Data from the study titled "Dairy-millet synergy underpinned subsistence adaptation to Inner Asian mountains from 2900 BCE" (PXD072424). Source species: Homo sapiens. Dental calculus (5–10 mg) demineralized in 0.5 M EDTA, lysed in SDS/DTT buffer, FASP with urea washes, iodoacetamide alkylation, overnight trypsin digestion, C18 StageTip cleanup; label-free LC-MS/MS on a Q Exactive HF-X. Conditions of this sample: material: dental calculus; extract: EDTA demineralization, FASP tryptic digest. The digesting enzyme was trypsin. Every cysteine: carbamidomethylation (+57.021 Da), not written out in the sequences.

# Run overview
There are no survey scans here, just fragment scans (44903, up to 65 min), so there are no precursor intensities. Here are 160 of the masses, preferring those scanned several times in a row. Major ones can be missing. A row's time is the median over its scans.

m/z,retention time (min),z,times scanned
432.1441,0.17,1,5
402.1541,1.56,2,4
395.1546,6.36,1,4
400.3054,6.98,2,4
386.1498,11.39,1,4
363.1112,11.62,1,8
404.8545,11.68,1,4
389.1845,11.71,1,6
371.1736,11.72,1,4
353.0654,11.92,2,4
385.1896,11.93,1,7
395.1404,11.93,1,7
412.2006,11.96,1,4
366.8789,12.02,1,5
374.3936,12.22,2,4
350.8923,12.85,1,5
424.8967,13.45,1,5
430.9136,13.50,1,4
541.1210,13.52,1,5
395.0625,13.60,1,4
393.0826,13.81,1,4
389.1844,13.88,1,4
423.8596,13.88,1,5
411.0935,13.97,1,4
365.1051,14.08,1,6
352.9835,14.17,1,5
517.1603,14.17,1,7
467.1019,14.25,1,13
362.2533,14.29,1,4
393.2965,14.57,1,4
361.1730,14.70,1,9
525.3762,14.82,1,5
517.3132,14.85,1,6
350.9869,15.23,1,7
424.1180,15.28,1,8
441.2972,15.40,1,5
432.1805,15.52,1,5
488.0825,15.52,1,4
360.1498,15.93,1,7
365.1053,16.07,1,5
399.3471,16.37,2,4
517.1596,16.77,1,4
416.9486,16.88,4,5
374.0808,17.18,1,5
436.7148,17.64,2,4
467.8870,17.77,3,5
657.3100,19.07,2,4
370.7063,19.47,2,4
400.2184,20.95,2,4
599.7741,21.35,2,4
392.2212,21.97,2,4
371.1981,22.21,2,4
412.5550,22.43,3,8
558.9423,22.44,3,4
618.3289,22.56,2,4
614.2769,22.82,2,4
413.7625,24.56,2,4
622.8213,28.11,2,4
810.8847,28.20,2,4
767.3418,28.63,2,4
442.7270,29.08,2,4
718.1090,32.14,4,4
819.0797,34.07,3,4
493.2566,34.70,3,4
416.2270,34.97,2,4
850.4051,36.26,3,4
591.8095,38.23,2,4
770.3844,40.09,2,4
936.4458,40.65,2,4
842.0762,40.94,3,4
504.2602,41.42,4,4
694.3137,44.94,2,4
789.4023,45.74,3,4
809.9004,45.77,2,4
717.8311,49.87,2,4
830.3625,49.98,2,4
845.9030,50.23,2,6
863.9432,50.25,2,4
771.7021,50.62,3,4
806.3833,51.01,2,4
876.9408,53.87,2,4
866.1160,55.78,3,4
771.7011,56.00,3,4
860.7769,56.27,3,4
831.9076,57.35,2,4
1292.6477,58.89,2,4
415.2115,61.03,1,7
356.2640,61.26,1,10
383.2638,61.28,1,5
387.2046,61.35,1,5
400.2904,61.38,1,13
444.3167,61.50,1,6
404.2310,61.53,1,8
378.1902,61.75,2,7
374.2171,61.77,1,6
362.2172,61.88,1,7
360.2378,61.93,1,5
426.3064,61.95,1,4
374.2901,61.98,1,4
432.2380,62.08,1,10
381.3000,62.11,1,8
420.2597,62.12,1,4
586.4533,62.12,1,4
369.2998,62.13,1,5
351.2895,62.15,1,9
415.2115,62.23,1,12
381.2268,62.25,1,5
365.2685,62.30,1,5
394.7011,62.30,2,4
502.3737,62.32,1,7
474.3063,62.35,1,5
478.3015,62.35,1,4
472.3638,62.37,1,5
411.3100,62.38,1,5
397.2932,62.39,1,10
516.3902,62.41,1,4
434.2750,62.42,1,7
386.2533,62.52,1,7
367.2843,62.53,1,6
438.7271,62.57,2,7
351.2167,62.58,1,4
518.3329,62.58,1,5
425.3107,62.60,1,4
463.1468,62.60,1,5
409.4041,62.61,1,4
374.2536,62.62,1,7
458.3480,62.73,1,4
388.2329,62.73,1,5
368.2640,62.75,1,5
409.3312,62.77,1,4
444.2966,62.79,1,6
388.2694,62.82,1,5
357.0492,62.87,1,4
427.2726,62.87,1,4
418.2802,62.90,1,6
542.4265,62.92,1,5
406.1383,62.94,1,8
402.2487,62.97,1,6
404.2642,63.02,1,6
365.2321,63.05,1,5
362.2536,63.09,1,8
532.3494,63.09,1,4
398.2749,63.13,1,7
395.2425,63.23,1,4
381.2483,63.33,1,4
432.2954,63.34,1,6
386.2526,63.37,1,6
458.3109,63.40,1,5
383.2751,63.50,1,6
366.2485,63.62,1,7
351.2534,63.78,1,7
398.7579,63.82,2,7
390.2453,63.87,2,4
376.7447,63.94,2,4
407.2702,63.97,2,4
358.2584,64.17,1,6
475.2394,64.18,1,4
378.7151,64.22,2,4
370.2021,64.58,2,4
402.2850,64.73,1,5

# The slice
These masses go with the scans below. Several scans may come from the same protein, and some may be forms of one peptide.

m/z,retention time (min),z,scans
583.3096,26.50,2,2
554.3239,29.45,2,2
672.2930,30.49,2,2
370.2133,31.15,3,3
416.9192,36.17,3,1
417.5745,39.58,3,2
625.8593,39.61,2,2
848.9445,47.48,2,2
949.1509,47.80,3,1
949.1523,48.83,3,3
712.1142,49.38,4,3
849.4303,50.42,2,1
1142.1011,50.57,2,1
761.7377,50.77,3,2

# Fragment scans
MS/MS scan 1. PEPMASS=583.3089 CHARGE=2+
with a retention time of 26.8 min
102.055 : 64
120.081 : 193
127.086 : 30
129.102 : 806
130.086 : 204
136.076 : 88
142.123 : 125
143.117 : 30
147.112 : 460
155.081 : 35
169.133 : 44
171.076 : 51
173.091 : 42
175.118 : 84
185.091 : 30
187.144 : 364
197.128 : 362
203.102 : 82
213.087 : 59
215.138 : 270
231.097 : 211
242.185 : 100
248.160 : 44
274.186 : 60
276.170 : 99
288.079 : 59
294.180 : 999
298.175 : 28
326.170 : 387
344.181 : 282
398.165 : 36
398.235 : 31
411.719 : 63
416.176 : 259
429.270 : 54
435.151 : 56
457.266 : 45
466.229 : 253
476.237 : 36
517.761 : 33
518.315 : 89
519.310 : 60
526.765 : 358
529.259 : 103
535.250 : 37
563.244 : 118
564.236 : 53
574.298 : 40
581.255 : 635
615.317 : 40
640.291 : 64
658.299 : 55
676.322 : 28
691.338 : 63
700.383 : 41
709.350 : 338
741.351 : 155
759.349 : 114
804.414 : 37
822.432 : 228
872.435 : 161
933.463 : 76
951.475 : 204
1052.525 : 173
ID: ITEIKDGDFK 99%
Annotation:
147.112 y1
294.180 y2
466.229 y4
581.255 y5
709.350 y6
822.432 y7
411.719 y7(2+)
951.475 y8
476.237 y8(2+)
1052.525 y9
526.765 y9(2+)
215.138 b2
344.181 b3
457.266 b4
700.383 b6
872.435 b8
129.102 y1-18
130.086 y1-17
276.170 y2-18
563.244 y5-18
691.338 y6-18
933.463 y8-18
517.761 y9-18(2+)
197.128 b2-18
326.170 b3-18
187.144 a2
429.270 a4
574.298 p-18(2+)
203.102 TE-28 internal
213.087 TE-18 internal
231.097 TE internal
242.185 IK internal
288.079 DGD internal
416.176 KDGD internal
435.151 DGDF internal
102.055 imm E
120.081 imm F

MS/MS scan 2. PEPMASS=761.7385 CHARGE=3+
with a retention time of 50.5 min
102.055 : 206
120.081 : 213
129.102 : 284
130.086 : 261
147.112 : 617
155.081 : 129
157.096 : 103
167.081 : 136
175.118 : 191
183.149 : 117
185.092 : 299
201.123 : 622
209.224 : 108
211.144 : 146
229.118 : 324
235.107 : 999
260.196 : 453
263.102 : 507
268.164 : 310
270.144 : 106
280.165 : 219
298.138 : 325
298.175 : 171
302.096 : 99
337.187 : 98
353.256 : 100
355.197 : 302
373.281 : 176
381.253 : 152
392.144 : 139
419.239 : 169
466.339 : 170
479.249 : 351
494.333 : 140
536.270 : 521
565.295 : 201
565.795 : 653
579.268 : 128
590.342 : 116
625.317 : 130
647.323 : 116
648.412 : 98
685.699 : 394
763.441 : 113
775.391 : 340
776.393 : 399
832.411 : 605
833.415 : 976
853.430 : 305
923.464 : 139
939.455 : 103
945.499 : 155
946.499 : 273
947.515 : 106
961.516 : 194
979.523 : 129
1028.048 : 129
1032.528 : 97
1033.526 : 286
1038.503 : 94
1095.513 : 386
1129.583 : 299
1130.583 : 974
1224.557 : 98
ID: DLPPDTTLLDLQN(+0.98)N(+0.98)KITEIK 75%; alternatively something else 25%
Annotation:
147.112 y1
260.196 y2
961.516 y8
979.523 y17(2+)
1028.048 y18(2+)
685.699 y18(3+)
229.118 b2
853.430 b8
129.102 y1-18
130.086 y1-17
832.411 b15-17(2+)
201.123 a2
298.175 a3
625.317 PPDTTL internal
102.055 imm E

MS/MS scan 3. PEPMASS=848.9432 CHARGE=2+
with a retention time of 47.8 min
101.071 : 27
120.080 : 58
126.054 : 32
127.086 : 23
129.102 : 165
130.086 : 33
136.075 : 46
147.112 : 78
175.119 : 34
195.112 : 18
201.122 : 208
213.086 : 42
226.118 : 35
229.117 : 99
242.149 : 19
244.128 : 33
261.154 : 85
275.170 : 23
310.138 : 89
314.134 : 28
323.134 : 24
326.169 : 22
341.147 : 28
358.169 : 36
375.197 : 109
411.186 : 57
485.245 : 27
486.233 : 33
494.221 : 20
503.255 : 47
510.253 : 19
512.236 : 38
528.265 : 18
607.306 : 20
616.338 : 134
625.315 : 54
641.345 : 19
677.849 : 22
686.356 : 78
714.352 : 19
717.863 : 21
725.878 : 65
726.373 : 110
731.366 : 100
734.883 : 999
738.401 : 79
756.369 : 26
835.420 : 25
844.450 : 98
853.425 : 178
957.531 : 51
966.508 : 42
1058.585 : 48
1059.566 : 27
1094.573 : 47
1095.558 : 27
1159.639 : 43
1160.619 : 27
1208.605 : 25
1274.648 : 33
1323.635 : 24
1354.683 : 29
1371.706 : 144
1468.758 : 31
ID: DLPPDTTLLDLQNNK 99%
Annotation:
147.112 y1
261.154 y2
375.197 y3
503.255 y4
616.338 y5
731.366 y6
844.450 y7
957.531 y8
1058.585 y9
1274.648 y11
1371.706 y12
686.356 y12(2+)
1468.758 y13
734.883 y13(2+)
229.117 b2
326.169 b3
853.425 b8
966.508 b9
129.102 y1-18
130.086 y1-17
244.128 y2-17
358.169 y3-17
485.245 y4-18
486.233 y4-17
1354.683 y12-17
677.849 y12-17(2+)
725.878 y13-18(2+)
726.373 y13-17(2+)
835.420 b8-18
201.122 a2
195.112 PP internal
213.086 PD internal
242.149 LQ internal
310.138 PPD internal
314.134 PDT internal
411.186 PPDT internal
512.236 PPDTT internal
528.265 PDTTL internal
625.315 PPDTTL internal
641.345 PDTTLL internal
101.071 imm Q

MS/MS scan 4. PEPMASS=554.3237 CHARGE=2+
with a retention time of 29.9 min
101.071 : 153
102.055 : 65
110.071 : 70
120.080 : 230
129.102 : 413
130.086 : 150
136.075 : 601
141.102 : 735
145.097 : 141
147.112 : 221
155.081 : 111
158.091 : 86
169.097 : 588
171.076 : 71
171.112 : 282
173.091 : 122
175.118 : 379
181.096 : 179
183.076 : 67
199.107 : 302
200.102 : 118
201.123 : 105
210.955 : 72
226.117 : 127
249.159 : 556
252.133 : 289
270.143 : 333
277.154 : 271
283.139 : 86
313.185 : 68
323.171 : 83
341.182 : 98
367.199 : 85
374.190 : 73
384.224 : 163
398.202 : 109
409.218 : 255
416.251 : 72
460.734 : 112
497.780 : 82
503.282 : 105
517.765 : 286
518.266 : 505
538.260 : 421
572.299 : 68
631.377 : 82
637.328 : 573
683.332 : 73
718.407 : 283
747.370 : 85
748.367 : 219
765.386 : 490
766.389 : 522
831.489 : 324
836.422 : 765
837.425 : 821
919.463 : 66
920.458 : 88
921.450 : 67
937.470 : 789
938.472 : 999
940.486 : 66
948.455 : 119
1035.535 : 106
ID: LYLSKN(+0.98)QLK 70%; alternatively LYLSKNQ(+0.98)LK 20%
Too few site-determining ions to place the modification firmly.
Annotation (first sequence):
147.112 y1
503.282 y4
631.377 y5
718.407 y6
831.489 y7
416.251 y7(2+)
497.780 y8(2+)
277.154 b2
129.102 y1-18
130.086 y1-17
249.159 a2
101.071 imm Q
136.075 imm Y

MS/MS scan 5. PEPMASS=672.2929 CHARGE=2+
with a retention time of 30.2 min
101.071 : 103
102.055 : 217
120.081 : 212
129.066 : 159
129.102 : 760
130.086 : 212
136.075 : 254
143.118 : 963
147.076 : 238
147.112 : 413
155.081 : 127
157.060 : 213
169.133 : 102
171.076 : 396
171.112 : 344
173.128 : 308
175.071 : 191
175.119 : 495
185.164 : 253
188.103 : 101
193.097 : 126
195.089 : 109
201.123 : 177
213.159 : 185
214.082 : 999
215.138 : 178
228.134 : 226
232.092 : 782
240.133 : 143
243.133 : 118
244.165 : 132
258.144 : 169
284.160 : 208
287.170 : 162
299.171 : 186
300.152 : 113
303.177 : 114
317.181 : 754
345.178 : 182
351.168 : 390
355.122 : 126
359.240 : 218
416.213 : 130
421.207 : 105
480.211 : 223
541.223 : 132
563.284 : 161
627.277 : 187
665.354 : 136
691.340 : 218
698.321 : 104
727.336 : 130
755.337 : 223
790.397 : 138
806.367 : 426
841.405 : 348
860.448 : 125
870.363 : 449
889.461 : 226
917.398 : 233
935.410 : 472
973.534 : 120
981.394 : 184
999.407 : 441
ID: SSGIEN(+0.98)GAFQ(+0.98)GM(+15.99)K 99%
Annotation:
147.112 y1
351.168 y3
480.211 y4
627.277 y5
698.321 y6
755.337 y7
870.363 y8
999.407 y9
175.071 b2
232.092 b3
345.178 b4
129.102 y1-18
130.086 y1-17
287.170 y3-64
416.213 y4-64
563.284 y5-64
691.340 y7-64
806.367 y8-64
935.410 y9-64
981.394 y9-18
157.060 b2-18
214.082 b3-18
147.076 a2
317.181 a4
240.133 SGI-18 internal
258.144 SGI internal
102.055 imm E
120.081 imm F

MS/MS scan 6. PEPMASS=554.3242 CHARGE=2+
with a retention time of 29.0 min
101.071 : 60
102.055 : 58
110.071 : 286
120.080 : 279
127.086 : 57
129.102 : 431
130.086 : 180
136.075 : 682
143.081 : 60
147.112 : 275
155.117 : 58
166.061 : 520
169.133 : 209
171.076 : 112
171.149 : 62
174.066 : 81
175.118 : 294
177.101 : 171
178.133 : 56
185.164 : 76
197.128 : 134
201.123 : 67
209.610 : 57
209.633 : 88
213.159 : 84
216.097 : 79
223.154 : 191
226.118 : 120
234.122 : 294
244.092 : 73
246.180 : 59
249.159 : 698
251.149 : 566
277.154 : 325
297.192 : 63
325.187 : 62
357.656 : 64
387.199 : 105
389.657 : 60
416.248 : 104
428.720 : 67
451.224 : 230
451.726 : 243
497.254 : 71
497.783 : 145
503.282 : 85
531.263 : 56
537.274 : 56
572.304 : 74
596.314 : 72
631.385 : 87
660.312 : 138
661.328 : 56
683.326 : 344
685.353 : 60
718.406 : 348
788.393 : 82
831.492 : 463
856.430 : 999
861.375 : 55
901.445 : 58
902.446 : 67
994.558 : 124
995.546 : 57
ID: LYLSKN(+0.98)QLK 65%; alternatively LYLSKNQ(+0.98)LK 30%
Too few site-determining ions to place the modification firmly.
Annotation (first sequence):
147.112 y1
503.282 y4
631.385 y5
718.406 y6
831.492 y7
416.248 y7(2+)
994.558 y8
497.783 y8(2+)
277.154 b2
129.102 y1-18
130.086 y1-17
249.159 a2
101.071 imm Q
136.075 imm Y

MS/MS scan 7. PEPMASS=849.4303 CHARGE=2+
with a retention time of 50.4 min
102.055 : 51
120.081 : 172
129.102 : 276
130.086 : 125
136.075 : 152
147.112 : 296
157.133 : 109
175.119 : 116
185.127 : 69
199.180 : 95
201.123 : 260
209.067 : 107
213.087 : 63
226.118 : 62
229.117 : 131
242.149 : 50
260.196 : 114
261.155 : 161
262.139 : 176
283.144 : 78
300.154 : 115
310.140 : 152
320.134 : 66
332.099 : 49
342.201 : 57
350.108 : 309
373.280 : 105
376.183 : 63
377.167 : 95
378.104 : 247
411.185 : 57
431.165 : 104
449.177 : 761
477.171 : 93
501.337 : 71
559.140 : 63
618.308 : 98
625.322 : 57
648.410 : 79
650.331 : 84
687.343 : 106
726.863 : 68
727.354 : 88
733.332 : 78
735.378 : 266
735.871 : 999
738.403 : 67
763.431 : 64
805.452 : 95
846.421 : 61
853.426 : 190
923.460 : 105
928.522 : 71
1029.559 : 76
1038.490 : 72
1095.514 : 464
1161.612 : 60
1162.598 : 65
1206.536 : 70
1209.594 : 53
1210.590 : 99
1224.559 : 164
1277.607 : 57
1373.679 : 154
ID: DLPPDTTLLDLQN(+0.98)NK 40%; alternatively DLPPDTTLLDLQNN(+0.98)K 25%; alternatively something else 35%
Too few site-determining ions to place the modification firmly.
Annotation (first sequence):
147.112 y1
261.155 y2
376.183 y3
735.378 y13(2+)
229.117 b2
853.426 b8
129.102 y1-18
130.086 y1-17
726.863 y13-17(2+)
201.123 a2

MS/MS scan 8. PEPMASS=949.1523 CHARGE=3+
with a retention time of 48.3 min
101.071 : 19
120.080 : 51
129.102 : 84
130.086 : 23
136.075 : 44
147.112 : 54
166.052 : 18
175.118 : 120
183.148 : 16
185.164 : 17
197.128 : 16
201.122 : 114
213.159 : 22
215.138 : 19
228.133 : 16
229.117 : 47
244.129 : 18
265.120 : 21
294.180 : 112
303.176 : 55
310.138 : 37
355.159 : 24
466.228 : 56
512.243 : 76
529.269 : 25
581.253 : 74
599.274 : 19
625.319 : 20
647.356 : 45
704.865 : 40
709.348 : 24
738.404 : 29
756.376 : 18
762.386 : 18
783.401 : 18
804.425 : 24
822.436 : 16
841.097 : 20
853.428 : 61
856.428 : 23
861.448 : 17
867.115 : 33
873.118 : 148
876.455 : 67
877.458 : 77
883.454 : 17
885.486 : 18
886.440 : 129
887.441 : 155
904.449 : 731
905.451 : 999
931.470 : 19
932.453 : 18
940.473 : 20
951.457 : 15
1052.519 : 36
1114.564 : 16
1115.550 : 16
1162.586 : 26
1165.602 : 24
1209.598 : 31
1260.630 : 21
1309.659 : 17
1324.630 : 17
Compared with scan 3, the neutral mass is about 1148.56 Da heavier. The peaks in common include scan 3's b2, b8 and y1. Moved by the same mass, divided by the ion's charge: that scan's y12(2+) to 1260.630 (y22(2+) here).
ID: DLPPDTTLLDLQN(+0.98)N(+0.98)KITEIKDGDFK 80%; alternatively DLPPDTTLLDLQ(+0.98)NN(+0.98)KITEIKDGDFK 15%
Too few site-determining ions to place the modification firmly.
Annotation (first sequence):
147.112 y1
294.180 y2
466.228 y4
581.253 y5
709.348 y6
822.436 y7
1052.519 y9
1165.602 y10
647.356 y11(2+)
704.865 y12(2+)
762.386 y13(2+)
940.473 y16(2+)
1260.630 y22(2+)
229.117 b2
853.428 b8
129.102 y1-18
130.086 y1-17
804.425 y7-18
931.470 y16-18(2+)
201.122 a2
310.138 PPD internal
625.319 PPDTTL internal
101.071 imm Q
120.080 imm F

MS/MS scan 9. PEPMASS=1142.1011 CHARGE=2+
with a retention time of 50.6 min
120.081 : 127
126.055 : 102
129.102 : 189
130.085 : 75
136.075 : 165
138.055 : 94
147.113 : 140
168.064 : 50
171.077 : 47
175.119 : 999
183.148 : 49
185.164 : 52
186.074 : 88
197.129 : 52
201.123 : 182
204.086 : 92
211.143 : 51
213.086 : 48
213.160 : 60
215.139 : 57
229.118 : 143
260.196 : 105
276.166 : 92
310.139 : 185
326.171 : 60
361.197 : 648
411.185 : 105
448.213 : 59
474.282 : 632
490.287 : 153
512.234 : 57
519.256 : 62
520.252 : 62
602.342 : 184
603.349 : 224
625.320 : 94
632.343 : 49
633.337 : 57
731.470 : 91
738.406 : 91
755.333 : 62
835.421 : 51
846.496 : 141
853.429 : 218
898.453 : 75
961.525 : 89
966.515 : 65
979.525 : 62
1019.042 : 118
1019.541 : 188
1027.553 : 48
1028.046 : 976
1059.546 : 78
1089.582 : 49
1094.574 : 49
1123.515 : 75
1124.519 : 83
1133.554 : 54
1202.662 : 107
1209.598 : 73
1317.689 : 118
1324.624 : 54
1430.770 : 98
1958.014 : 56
Against scan 3, this peptide measures about 586.32 Da heavier. Recurring here: that scan's b2, b3, b8, b9 and y1. Moved by the same mass: that scan's y3 to 961.525 (y8 here), y4 to 1089.582 (y9 here), y5 to 1202.662 (y10 here), y6 to 1317.689 (y11 here), y7 to 1430.770 (y12 here).
ID: DLPPDTTLLDLQN(+0.98)N(+0.98)KITEIK 95%
Annotation:
147.113 y1
260.196 y2
490.287 y4
731.470 y6
846.496 y7
961.525 y8
1089.582 y9
1202.662 y10
1317.689 y11
1430.770 y12
1958.014 y17
979.525 y17(2+)
1028.046 y18(2+)
229.118 b2
326.171 b3
853.429 b8
966.515 b9
129.102 y1-18
130.085 y1-17
1019.042 y18-18(2+)
1019.541 y18-17(2+)
835.421 b8-18
201.123 a2
310.139 PPD internal
411.185 PPDT internal
512.234 PPDTT internal
625.320 PPDTTL internal

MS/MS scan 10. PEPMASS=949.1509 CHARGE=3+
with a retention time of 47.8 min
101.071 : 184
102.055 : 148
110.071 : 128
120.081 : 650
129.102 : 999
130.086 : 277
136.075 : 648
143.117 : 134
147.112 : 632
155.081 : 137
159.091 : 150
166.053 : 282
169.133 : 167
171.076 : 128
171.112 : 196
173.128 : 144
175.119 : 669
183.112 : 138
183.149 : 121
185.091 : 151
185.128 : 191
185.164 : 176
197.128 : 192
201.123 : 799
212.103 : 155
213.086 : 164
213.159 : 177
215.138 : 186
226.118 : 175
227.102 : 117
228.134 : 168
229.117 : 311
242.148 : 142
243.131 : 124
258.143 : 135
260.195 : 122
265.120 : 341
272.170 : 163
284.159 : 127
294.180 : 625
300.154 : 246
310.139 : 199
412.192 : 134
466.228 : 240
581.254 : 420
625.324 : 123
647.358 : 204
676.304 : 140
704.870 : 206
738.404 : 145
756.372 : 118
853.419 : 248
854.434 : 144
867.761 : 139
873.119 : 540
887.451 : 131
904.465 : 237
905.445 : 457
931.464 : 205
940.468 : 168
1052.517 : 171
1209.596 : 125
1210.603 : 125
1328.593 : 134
Relative to scan 9, the neutral mass is about 562.24 Da heavier. Recurring here: that scan's b2, b8 and y1. Shifted by that mass: scan 9's y4 to 1052.517 (y9 here).
ID: DLPPDTTLLDLQN(+0.98)N(+0.98)KITEIKDGDFK 60%; alternatively DLPPDTTLLDLQ(+0.98)NN(+0.98)KITEIKDGDFK 20%; alternatively DLPPDTTLLDLQ(+0.98)N(+0.98)NKITEIKDGDFK 5%; alternatively something else 15%
Too few site-determining ions to place the modification firmly.
Annotation (first sequence):
147.112 y1
294.180 y2
466.228 y4
581.254 y5
1052.517 y9
647.358 y11(2+)
704.870 y12(2+)
940.468 y16(2+)
229.117 b2
853.419 b8
129.102 y1-18
130.086 y1-17
931.464 y16-18(2+)
1210.603 b22-17(2+)
201.123 a2
310.139 PPD internal
101.071 imm Q
102.055 imm E
120.081 imm F

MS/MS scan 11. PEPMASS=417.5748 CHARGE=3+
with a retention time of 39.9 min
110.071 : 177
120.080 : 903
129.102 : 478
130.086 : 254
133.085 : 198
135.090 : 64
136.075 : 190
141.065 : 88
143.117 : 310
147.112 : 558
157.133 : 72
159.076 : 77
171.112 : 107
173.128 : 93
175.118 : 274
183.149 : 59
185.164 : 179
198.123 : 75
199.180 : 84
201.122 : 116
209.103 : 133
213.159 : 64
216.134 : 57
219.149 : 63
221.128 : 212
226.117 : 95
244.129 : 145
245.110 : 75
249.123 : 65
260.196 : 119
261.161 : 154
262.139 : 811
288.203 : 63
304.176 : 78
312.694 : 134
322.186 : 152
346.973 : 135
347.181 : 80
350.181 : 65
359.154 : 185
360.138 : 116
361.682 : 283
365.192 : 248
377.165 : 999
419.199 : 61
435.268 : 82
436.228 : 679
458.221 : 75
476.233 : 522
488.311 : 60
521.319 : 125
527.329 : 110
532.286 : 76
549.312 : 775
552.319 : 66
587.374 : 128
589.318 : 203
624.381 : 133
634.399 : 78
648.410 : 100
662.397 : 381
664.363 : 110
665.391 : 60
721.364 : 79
ID: NLHALILVN(+0.98)N(+0.98)K 99%
Annotation:
147.112 y1
262.139 y2
377.165 y3
476.233 y4
589.318 y5
365.192 b3
436.228 b4
549.312 b5
662.397 b6
129.102 y1-18
130.086 y1-17
244.129 y2-18
245.110 y2-17
359.154 y3-18
360.138 y3-17
458.221 y4-18
347.181 b3-18
419.199 b4-17
532.286 b5-17
521.319 a5
634.399 a6
185.164 LV-28 internal
209.103 HA internal
213.159 LV internal
322.186 LHA internal
435.268 LHAL internal
110.071 imm H

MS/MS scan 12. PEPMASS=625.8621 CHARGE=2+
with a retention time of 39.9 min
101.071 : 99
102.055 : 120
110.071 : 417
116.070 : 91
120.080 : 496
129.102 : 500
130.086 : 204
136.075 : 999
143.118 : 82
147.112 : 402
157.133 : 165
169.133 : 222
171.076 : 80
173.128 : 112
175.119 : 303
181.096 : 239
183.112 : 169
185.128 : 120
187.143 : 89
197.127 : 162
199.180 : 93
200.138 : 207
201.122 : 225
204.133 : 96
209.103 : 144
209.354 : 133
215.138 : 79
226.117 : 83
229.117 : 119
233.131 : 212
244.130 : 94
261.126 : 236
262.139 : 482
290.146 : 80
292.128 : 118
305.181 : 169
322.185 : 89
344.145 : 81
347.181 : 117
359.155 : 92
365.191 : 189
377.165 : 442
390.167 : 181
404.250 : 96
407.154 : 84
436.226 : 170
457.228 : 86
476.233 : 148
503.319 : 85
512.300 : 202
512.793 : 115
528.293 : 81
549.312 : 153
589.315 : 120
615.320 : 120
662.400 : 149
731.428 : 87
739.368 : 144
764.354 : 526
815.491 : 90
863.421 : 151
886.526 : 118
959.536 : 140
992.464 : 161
The same neutral mass as scan 11, at another charge and at about the same time. Shared peaks include scan 11's b4, b5, b6, y1, y2, y3, y4 and y5.
ID: NLHALILVN(+0.98)N(+0.98)K 99%
Annotation:
147.112 y1
262.139 y2
377.165 y3
476.233 y4
589.315 y5
815.491 y7
886.526 y8
512.300 y9(2+)
365.191 b3
436.226 b4
549.312 b5
662.400 b6
129.102 y1-18
130.086 y1-17
244.130 y2-18
359.155 y3-18
347.181 b3-18
200.138 a2
322.185 LHA internal
110.071 imm H

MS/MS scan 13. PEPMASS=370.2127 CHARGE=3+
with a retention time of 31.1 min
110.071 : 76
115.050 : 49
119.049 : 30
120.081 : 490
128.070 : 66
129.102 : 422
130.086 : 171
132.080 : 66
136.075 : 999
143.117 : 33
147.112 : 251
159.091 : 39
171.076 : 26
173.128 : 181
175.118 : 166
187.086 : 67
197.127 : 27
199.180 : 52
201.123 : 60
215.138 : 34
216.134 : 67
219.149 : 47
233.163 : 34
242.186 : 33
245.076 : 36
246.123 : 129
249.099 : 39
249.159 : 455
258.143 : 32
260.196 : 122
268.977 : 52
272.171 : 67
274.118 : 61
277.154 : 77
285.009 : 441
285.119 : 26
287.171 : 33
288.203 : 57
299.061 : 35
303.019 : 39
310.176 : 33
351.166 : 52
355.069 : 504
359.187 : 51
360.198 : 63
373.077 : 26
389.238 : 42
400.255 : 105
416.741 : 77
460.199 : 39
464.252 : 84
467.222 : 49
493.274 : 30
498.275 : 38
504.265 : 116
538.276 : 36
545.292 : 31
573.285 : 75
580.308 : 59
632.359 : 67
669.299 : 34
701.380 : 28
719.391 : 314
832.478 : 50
ID: LYLSKN(+0.98)Q(+0.98)LK 99%
Annotation:
147.112 y1
260.196 y2
389.238 y3
504.265 y4
632.359 y5
719.391 y6
360.198 y6(2+)
832.478 y7
416.741 y7(2+)
498.275 y8(2+)
277.154 b2
129.102 y1-18
130.086 y1-17
242.186 y2-18
701.380 y6-18
249.159 a2
460.199 SKN(+0.98)Q(+0.98) internal
136.075 imm Y

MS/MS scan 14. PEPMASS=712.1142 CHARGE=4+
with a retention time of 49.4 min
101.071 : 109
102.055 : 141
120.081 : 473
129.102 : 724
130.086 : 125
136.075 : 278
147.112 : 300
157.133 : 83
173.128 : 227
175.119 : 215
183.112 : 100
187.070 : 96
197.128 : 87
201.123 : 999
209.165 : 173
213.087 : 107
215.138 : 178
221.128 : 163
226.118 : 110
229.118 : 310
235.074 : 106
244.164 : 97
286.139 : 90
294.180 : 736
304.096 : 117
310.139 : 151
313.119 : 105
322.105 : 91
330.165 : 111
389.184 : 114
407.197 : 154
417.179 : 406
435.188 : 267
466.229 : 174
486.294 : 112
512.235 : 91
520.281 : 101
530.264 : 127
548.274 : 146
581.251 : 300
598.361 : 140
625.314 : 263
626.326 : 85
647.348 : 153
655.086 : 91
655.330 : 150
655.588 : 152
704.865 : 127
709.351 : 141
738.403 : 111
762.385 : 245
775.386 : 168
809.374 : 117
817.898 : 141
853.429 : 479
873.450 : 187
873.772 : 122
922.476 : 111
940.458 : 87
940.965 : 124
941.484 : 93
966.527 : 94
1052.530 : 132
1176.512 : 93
Compared with scan 9, the neutral mass is about 562.24 Da heavier. Recurring here: scan 9's b2, b8, b9 and y1. Moved by the same mass: scan 9's y4 to 1052.530 (y9 here).
ID: DLPPDTTLLDLQN(+0.98)N(+0.98)KITEIKDGDFK 90%; alternatively DLPPDTTLLDLQ(+0.98)NN(+0.98)KITEIKDGDFK 5%
Too few site-determining ions to place the modification firmly.
Annotation (first sequence):
147.112 y1
294.180 y2
466.229 y4
581.251 y5
709.351 y6
1052.530 y9
647.348 y11(2+)
704.865 y12(2+)
762.385 y13(2+)
940.458 y16(2+)
655.086 y23(4+)
229.118 b2
853.429 b8
966.527 b9
129.102 y1-18
130.086 y1-17
817.898 y14-17(2+)
201.123 a2
197.128 TL-18 internal
213.087 PD internal
215.138 TL internal
310.139 PPD internal
512.235 PPDTT internal
625.314 PPDTTL internal
101.071 imm Q
102.055 imm E
120.081 imm F
940.965 y16(2+)+i

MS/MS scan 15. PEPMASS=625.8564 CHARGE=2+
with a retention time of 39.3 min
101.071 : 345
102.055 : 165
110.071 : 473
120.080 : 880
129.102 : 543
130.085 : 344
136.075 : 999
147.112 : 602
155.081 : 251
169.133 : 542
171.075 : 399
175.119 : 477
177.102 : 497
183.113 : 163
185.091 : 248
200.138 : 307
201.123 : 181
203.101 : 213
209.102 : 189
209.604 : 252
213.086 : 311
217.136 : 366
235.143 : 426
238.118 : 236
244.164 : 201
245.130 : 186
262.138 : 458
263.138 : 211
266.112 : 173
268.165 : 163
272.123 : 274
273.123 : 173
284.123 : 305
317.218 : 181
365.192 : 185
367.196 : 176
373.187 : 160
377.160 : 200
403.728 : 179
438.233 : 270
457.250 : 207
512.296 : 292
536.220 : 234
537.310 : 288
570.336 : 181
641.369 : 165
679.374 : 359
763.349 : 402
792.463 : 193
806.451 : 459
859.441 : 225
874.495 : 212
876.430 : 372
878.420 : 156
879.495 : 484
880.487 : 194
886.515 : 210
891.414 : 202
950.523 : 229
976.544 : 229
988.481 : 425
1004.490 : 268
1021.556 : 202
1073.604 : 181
ID: NLHALILVN(+0.98)N(+0.98)K 40%; alternatively something else 60%
Annotation:
147.112 y1
262.138 y2
377.160 y3
886.515 y8
512.296 y9(2+)
365.192 b3
129.102 y1-18
130.085 y1-17
200.138 a2
110.071 imm H

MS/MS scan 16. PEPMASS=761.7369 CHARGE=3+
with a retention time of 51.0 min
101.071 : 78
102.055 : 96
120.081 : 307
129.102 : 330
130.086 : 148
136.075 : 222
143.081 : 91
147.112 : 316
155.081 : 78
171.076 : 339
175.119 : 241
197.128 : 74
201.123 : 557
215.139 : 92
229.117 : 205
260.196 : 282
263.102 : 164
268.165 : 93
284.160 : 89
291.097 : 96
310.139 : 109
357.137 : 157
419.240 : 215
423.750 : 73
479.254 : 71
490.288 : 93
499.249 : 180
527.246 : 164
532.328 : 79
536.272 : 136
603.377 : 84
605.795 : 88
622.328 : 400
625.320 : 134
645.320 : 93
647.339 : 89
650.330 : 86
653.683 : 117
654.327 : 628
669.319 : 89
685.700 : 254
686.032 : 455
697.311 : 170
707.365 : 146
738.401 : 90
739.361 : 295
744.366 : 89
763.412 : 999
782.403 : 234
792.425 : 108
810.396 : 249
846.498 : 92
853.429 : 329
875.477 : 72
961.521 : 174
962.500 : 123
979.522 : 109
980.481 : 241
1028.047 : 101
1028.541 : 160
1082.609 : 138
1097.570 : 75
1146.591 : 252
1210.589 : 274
The same neutral mass as scan 9, at another charge and at about the same time. Recurring here: scan 9's b8, y1, y2, y4, y7, y8, y17(2+) and y18(2+).
ID: DLPPDTTLLDLQN(+0.98)N(+0.98)KITEIK 90%
Annotation:
147.112 y1
260.196 y2
490.288 y4
603.377 y5
846.498 y7
423.750 y7(2+)
961.521 y8
979.522 y17(2+)
1028.047 y18(2+)
685.700 y18(3+)
229.117 b2
853.429 b8
129.102 y1-18
130.086 y1-17
201.123 a2
310.139 PPD internal
625.320 PPDTTL internal
101.071 imm Q
102.055 imm E
686.032 y18(3+)+i
1028.541 y18(2+)+i

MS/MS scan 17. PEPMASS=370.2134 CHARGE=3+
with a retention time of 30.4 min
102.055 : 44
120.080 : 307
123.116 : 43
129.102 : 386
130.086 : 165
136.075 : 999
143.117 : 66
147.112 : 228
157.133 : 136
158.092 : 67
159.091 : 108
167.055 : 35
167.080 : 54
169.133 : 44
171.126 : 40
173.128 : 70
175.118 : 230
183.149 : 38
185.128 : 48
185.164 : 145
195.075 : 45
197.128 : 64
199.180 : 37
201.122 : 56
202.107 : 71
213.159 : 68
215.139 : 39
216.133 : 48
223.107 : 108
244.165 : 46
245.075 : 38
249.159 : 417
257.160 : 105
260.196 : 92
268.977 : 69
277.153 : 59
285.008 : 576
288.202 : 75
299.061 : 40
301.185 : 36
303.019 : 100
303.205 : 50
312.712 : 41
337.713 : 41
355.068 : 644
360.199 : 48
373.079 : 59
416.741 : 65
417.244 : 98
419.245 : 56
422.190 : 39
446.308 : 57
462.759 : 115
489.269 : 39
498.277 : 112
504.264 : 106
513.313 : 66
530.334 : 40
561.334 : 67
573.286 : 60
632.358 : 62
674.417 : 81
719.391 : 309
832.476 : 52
Same precursor as scan 13. The peaks in common include that scan's y2, y4, y5, y6, y6(2+), y7, y7(2+) and y8(2+).
ID: LYLSKN(+0.98)Q(+0.98)LK 98%
Annotation:
147.112 y1
260.196 y2
504.264 y4
632.358 y5
719.391 y6
360.199 y6(2+)
832.476 y7
416.741 y7(2+)
498.277 y8(2+)
277.153 b2
129.102 y1-18
130.086 y1-17
489.269 y8-18(2+)
249.159 a2
136.075 imm Y

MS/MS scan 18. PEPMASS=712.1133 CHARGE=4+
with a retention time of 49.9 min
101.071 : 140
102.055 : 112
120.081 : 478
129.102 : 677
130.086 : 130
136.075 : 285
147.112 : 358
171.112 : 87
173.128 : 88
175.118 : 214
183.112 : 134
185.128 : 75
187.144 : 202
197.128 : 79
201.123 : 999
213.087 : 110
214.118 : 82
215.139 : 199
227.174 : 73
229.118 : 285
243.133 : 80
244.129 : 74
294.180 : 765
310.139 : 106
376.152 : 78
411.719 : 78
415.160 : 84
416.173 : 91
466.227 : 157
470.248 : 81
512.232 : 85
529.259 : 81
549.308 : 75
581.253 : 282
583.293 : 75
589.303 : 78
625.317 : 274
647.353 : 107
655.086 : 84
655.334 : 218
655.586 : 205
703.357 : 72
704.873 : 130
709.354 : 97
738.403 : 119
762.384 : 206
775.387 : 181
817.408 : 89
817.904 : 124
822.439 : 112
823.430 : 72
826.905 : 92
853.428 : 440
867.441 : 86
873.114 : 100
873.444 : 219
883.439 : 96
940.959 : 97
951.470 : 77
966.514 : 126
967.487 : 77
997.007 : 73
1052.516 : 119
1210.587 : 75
The same precursor as scan 14. Shared peaks include scan 14's y4, y5, y6, y9, y11(2+), y12(2+), y13(2+) and y23(4+).
ID: DLPPDTTLLDLQN(+0.98)N(+0.98)KITEIKDGDFK 95%
Annotation:
147.112 y1
294.180 y2
466.227 y4
581.253 y5
709.354 y6
822.439 y7
411.719 y7(2+)
951.470 y8
1052.516 y9
647.353 y11(2+)
704.873 y12(2+)
470.248 y12(3+)
762.384 y13(2+)
997.007 y17(2+)
873.114 y23(3+)
655.086 y23(4+)
229.118 b2
853.428 b8
966.514 b9
129.102 y1-18
130.086 y1-17
817.408 y14-18(2+)
817.904 y14-17(2+)
1210.587 b22-17(2+)
201.123 a2
187.144 TL-28 internal
197.128 TL-18 internal
213.087 PD internal
215.139 TL internal
227.174 LL internal
243.133 EI internal
244.129 N(+0.98)K internal
310.139 PPD internal
416.173 KDGD internal
512.232 PPDTT internal
625.317 PPDTTL internal
101.071 imm Q
102.055 imm E
120.081 imm F
655.334 y23(4+)+i
655.586 y23(4+)+2i
873.444 y23(3+)+i

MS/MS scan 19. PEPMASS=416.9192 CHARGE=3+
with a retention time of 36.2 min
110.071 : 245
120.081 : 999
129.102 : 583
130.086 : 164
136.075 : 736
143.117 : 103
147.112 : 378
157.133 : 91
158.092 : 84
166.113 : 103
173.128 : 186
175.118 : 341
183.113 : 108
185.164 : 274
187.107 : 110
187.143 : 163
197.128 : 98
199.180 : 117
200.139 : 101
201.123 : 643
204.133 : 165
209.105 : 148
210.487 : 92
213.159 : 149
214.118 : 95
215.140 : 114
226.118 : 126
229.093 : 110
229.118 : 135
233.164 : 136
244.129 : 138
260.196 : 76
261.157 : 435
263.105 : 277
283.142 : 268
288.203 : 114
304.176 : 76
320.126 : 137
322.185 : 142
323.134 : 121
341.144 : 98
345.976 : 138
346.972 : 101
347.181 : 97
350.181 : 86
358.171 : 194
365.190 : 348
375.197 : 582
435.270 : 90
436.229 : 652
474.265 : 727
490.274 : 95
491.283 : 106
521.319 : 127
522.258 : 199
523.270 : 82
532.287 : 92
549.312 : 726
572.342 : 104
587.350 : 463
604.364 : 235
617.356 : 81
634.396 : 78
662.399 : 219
Compared with scan 11, this peptide measures about 1.97 Da lighter. The peaks in common include that scan's b3, b4, b5, b6 and y1. Moved by the same mass: that scan's y3 to 375.197, y4 to 474.265, y5 to 587.350.
ID: NLHALILVNNK 99%
Annotation:
147.112 y1
261.157 y2
375.197 y3
474.265 y4
587.350 y5
365.190 b3
436.229 b4
549.312 b5
662.399 b6
129.102 y1-18
130.086 y1-17
244.129 y2-17
358.171 y3-17
347.181 b3-18
532.287 b5-17
200.139 a2
521.319 a5
322.185 LHA internal
435.270 LHAL internal
110.071 imm H

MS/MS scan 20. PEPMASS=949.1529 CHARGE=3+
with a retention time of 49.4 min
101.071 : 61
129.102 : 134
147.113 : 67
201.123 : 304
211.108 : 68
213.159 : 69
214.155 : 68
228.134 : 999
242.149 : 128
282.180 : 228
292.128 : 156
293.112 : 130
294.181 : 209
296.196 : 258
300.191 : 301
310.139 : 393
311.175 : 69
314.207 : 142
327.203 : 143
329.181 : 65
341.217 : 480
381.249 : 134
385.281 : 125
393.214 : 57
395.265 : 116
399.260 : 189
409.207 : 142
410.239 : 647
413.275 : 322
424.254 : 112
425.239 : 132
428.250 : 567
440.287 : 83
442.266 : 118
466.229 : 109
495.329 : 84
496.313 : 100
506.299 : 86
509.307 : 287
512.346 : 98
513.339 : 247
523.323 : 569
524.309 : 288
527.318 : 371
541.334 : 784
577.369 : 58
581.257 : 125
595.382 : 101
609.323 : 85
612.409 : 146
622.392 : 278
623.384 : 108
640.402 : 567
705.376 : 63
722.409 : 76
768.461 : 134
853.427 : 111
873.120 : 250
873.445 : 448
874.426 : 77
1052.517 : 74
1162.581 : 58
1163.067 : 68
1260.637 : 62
ID: DLPPDTTLLDLQN(+0.98)N(+0.98)KITEIKDGDFK 30%; alternatively DLPPDTTLLDLQ(+0.98)NN(+0.98)KITEIKDGDFK 20%; alternatively DLPPDTTLLDLQ(+0.98)N(+0.98)NKITEIKDGDFK 20%; alternatively DLPPDTTLLDLQNN(+0.98)KITEIKDGDFK as its M+1 isotope 10%; alternatively something else 20%
Annotation (first sequence):
147.113 y1
294.181 y2
409.207 y3
466.229 y4
581.257 y5
1052.517 y9
1260.637 y22(2+)
853.427 b8
129.102 y1-18
211.108 b2-18
201.123 a2
101.071 imm Q

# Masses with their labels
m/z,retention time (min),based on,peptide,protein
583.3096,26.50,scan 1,ITEIKDGDFK,DCN
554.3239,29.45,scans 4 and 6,LYLSKN(+0.98)QLK (site uncertain),DCN
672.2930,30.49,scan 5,SSGIEN(+0.98)GAFQ(+0.98)GM(+15.99)K,DCN
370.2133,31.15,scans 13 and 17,LYLSKN(+0.98)Q(+0.98)LK,DCN
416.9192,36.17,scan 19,NLHALILVNNK,DCN
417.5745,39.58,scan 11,NLHALILVN(+0.98)N(+0.98)K,DCN
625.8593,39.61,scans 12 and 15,NLHALILVN(+0.98)N(+0.98)K,DCN
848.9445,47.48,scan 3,DLPPDTTLLDLQNNK,DCN
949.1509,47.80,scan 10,DLPPDTTLLDLQN(+0.98)N(+0.98)KITEIKDGDFK (site uncertain),DCN
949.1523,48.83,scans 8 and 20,DLPPDTTLLDLQN(+0.98)N(+0.98)KITEIKDGDFK (site uncertain),DCN
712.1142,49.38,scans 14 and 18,DLPPDTTLLDLQN(+0.98)N(+0.98)KITEIKDGDFK,DCN
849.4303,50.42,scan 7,DLPPDTTLLDLQN(+0.98)NK (only a guess),"DCN, if the peptide is right"
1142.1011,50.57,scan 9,DLPPDTTLLDLQN(+0.98)N(+0.98)KITEIK,DCN
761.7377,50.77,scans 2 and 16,DLPPDTTLLDLQN(+0.98)N(+0.98)KITEIK,DCN

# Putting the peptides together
- Scans 1, 3, 4, 5, 6, 8, 9, 10, 11, 12, 13, 14, 16, 17, 18, 19 and 20: 7 peptides of Decorin (DCN, P07585). These scans cover residues 78-102, 106-116, 134-142 and 188-200 of its 359 residues. Scans 2, 7 and 15 may belong here too.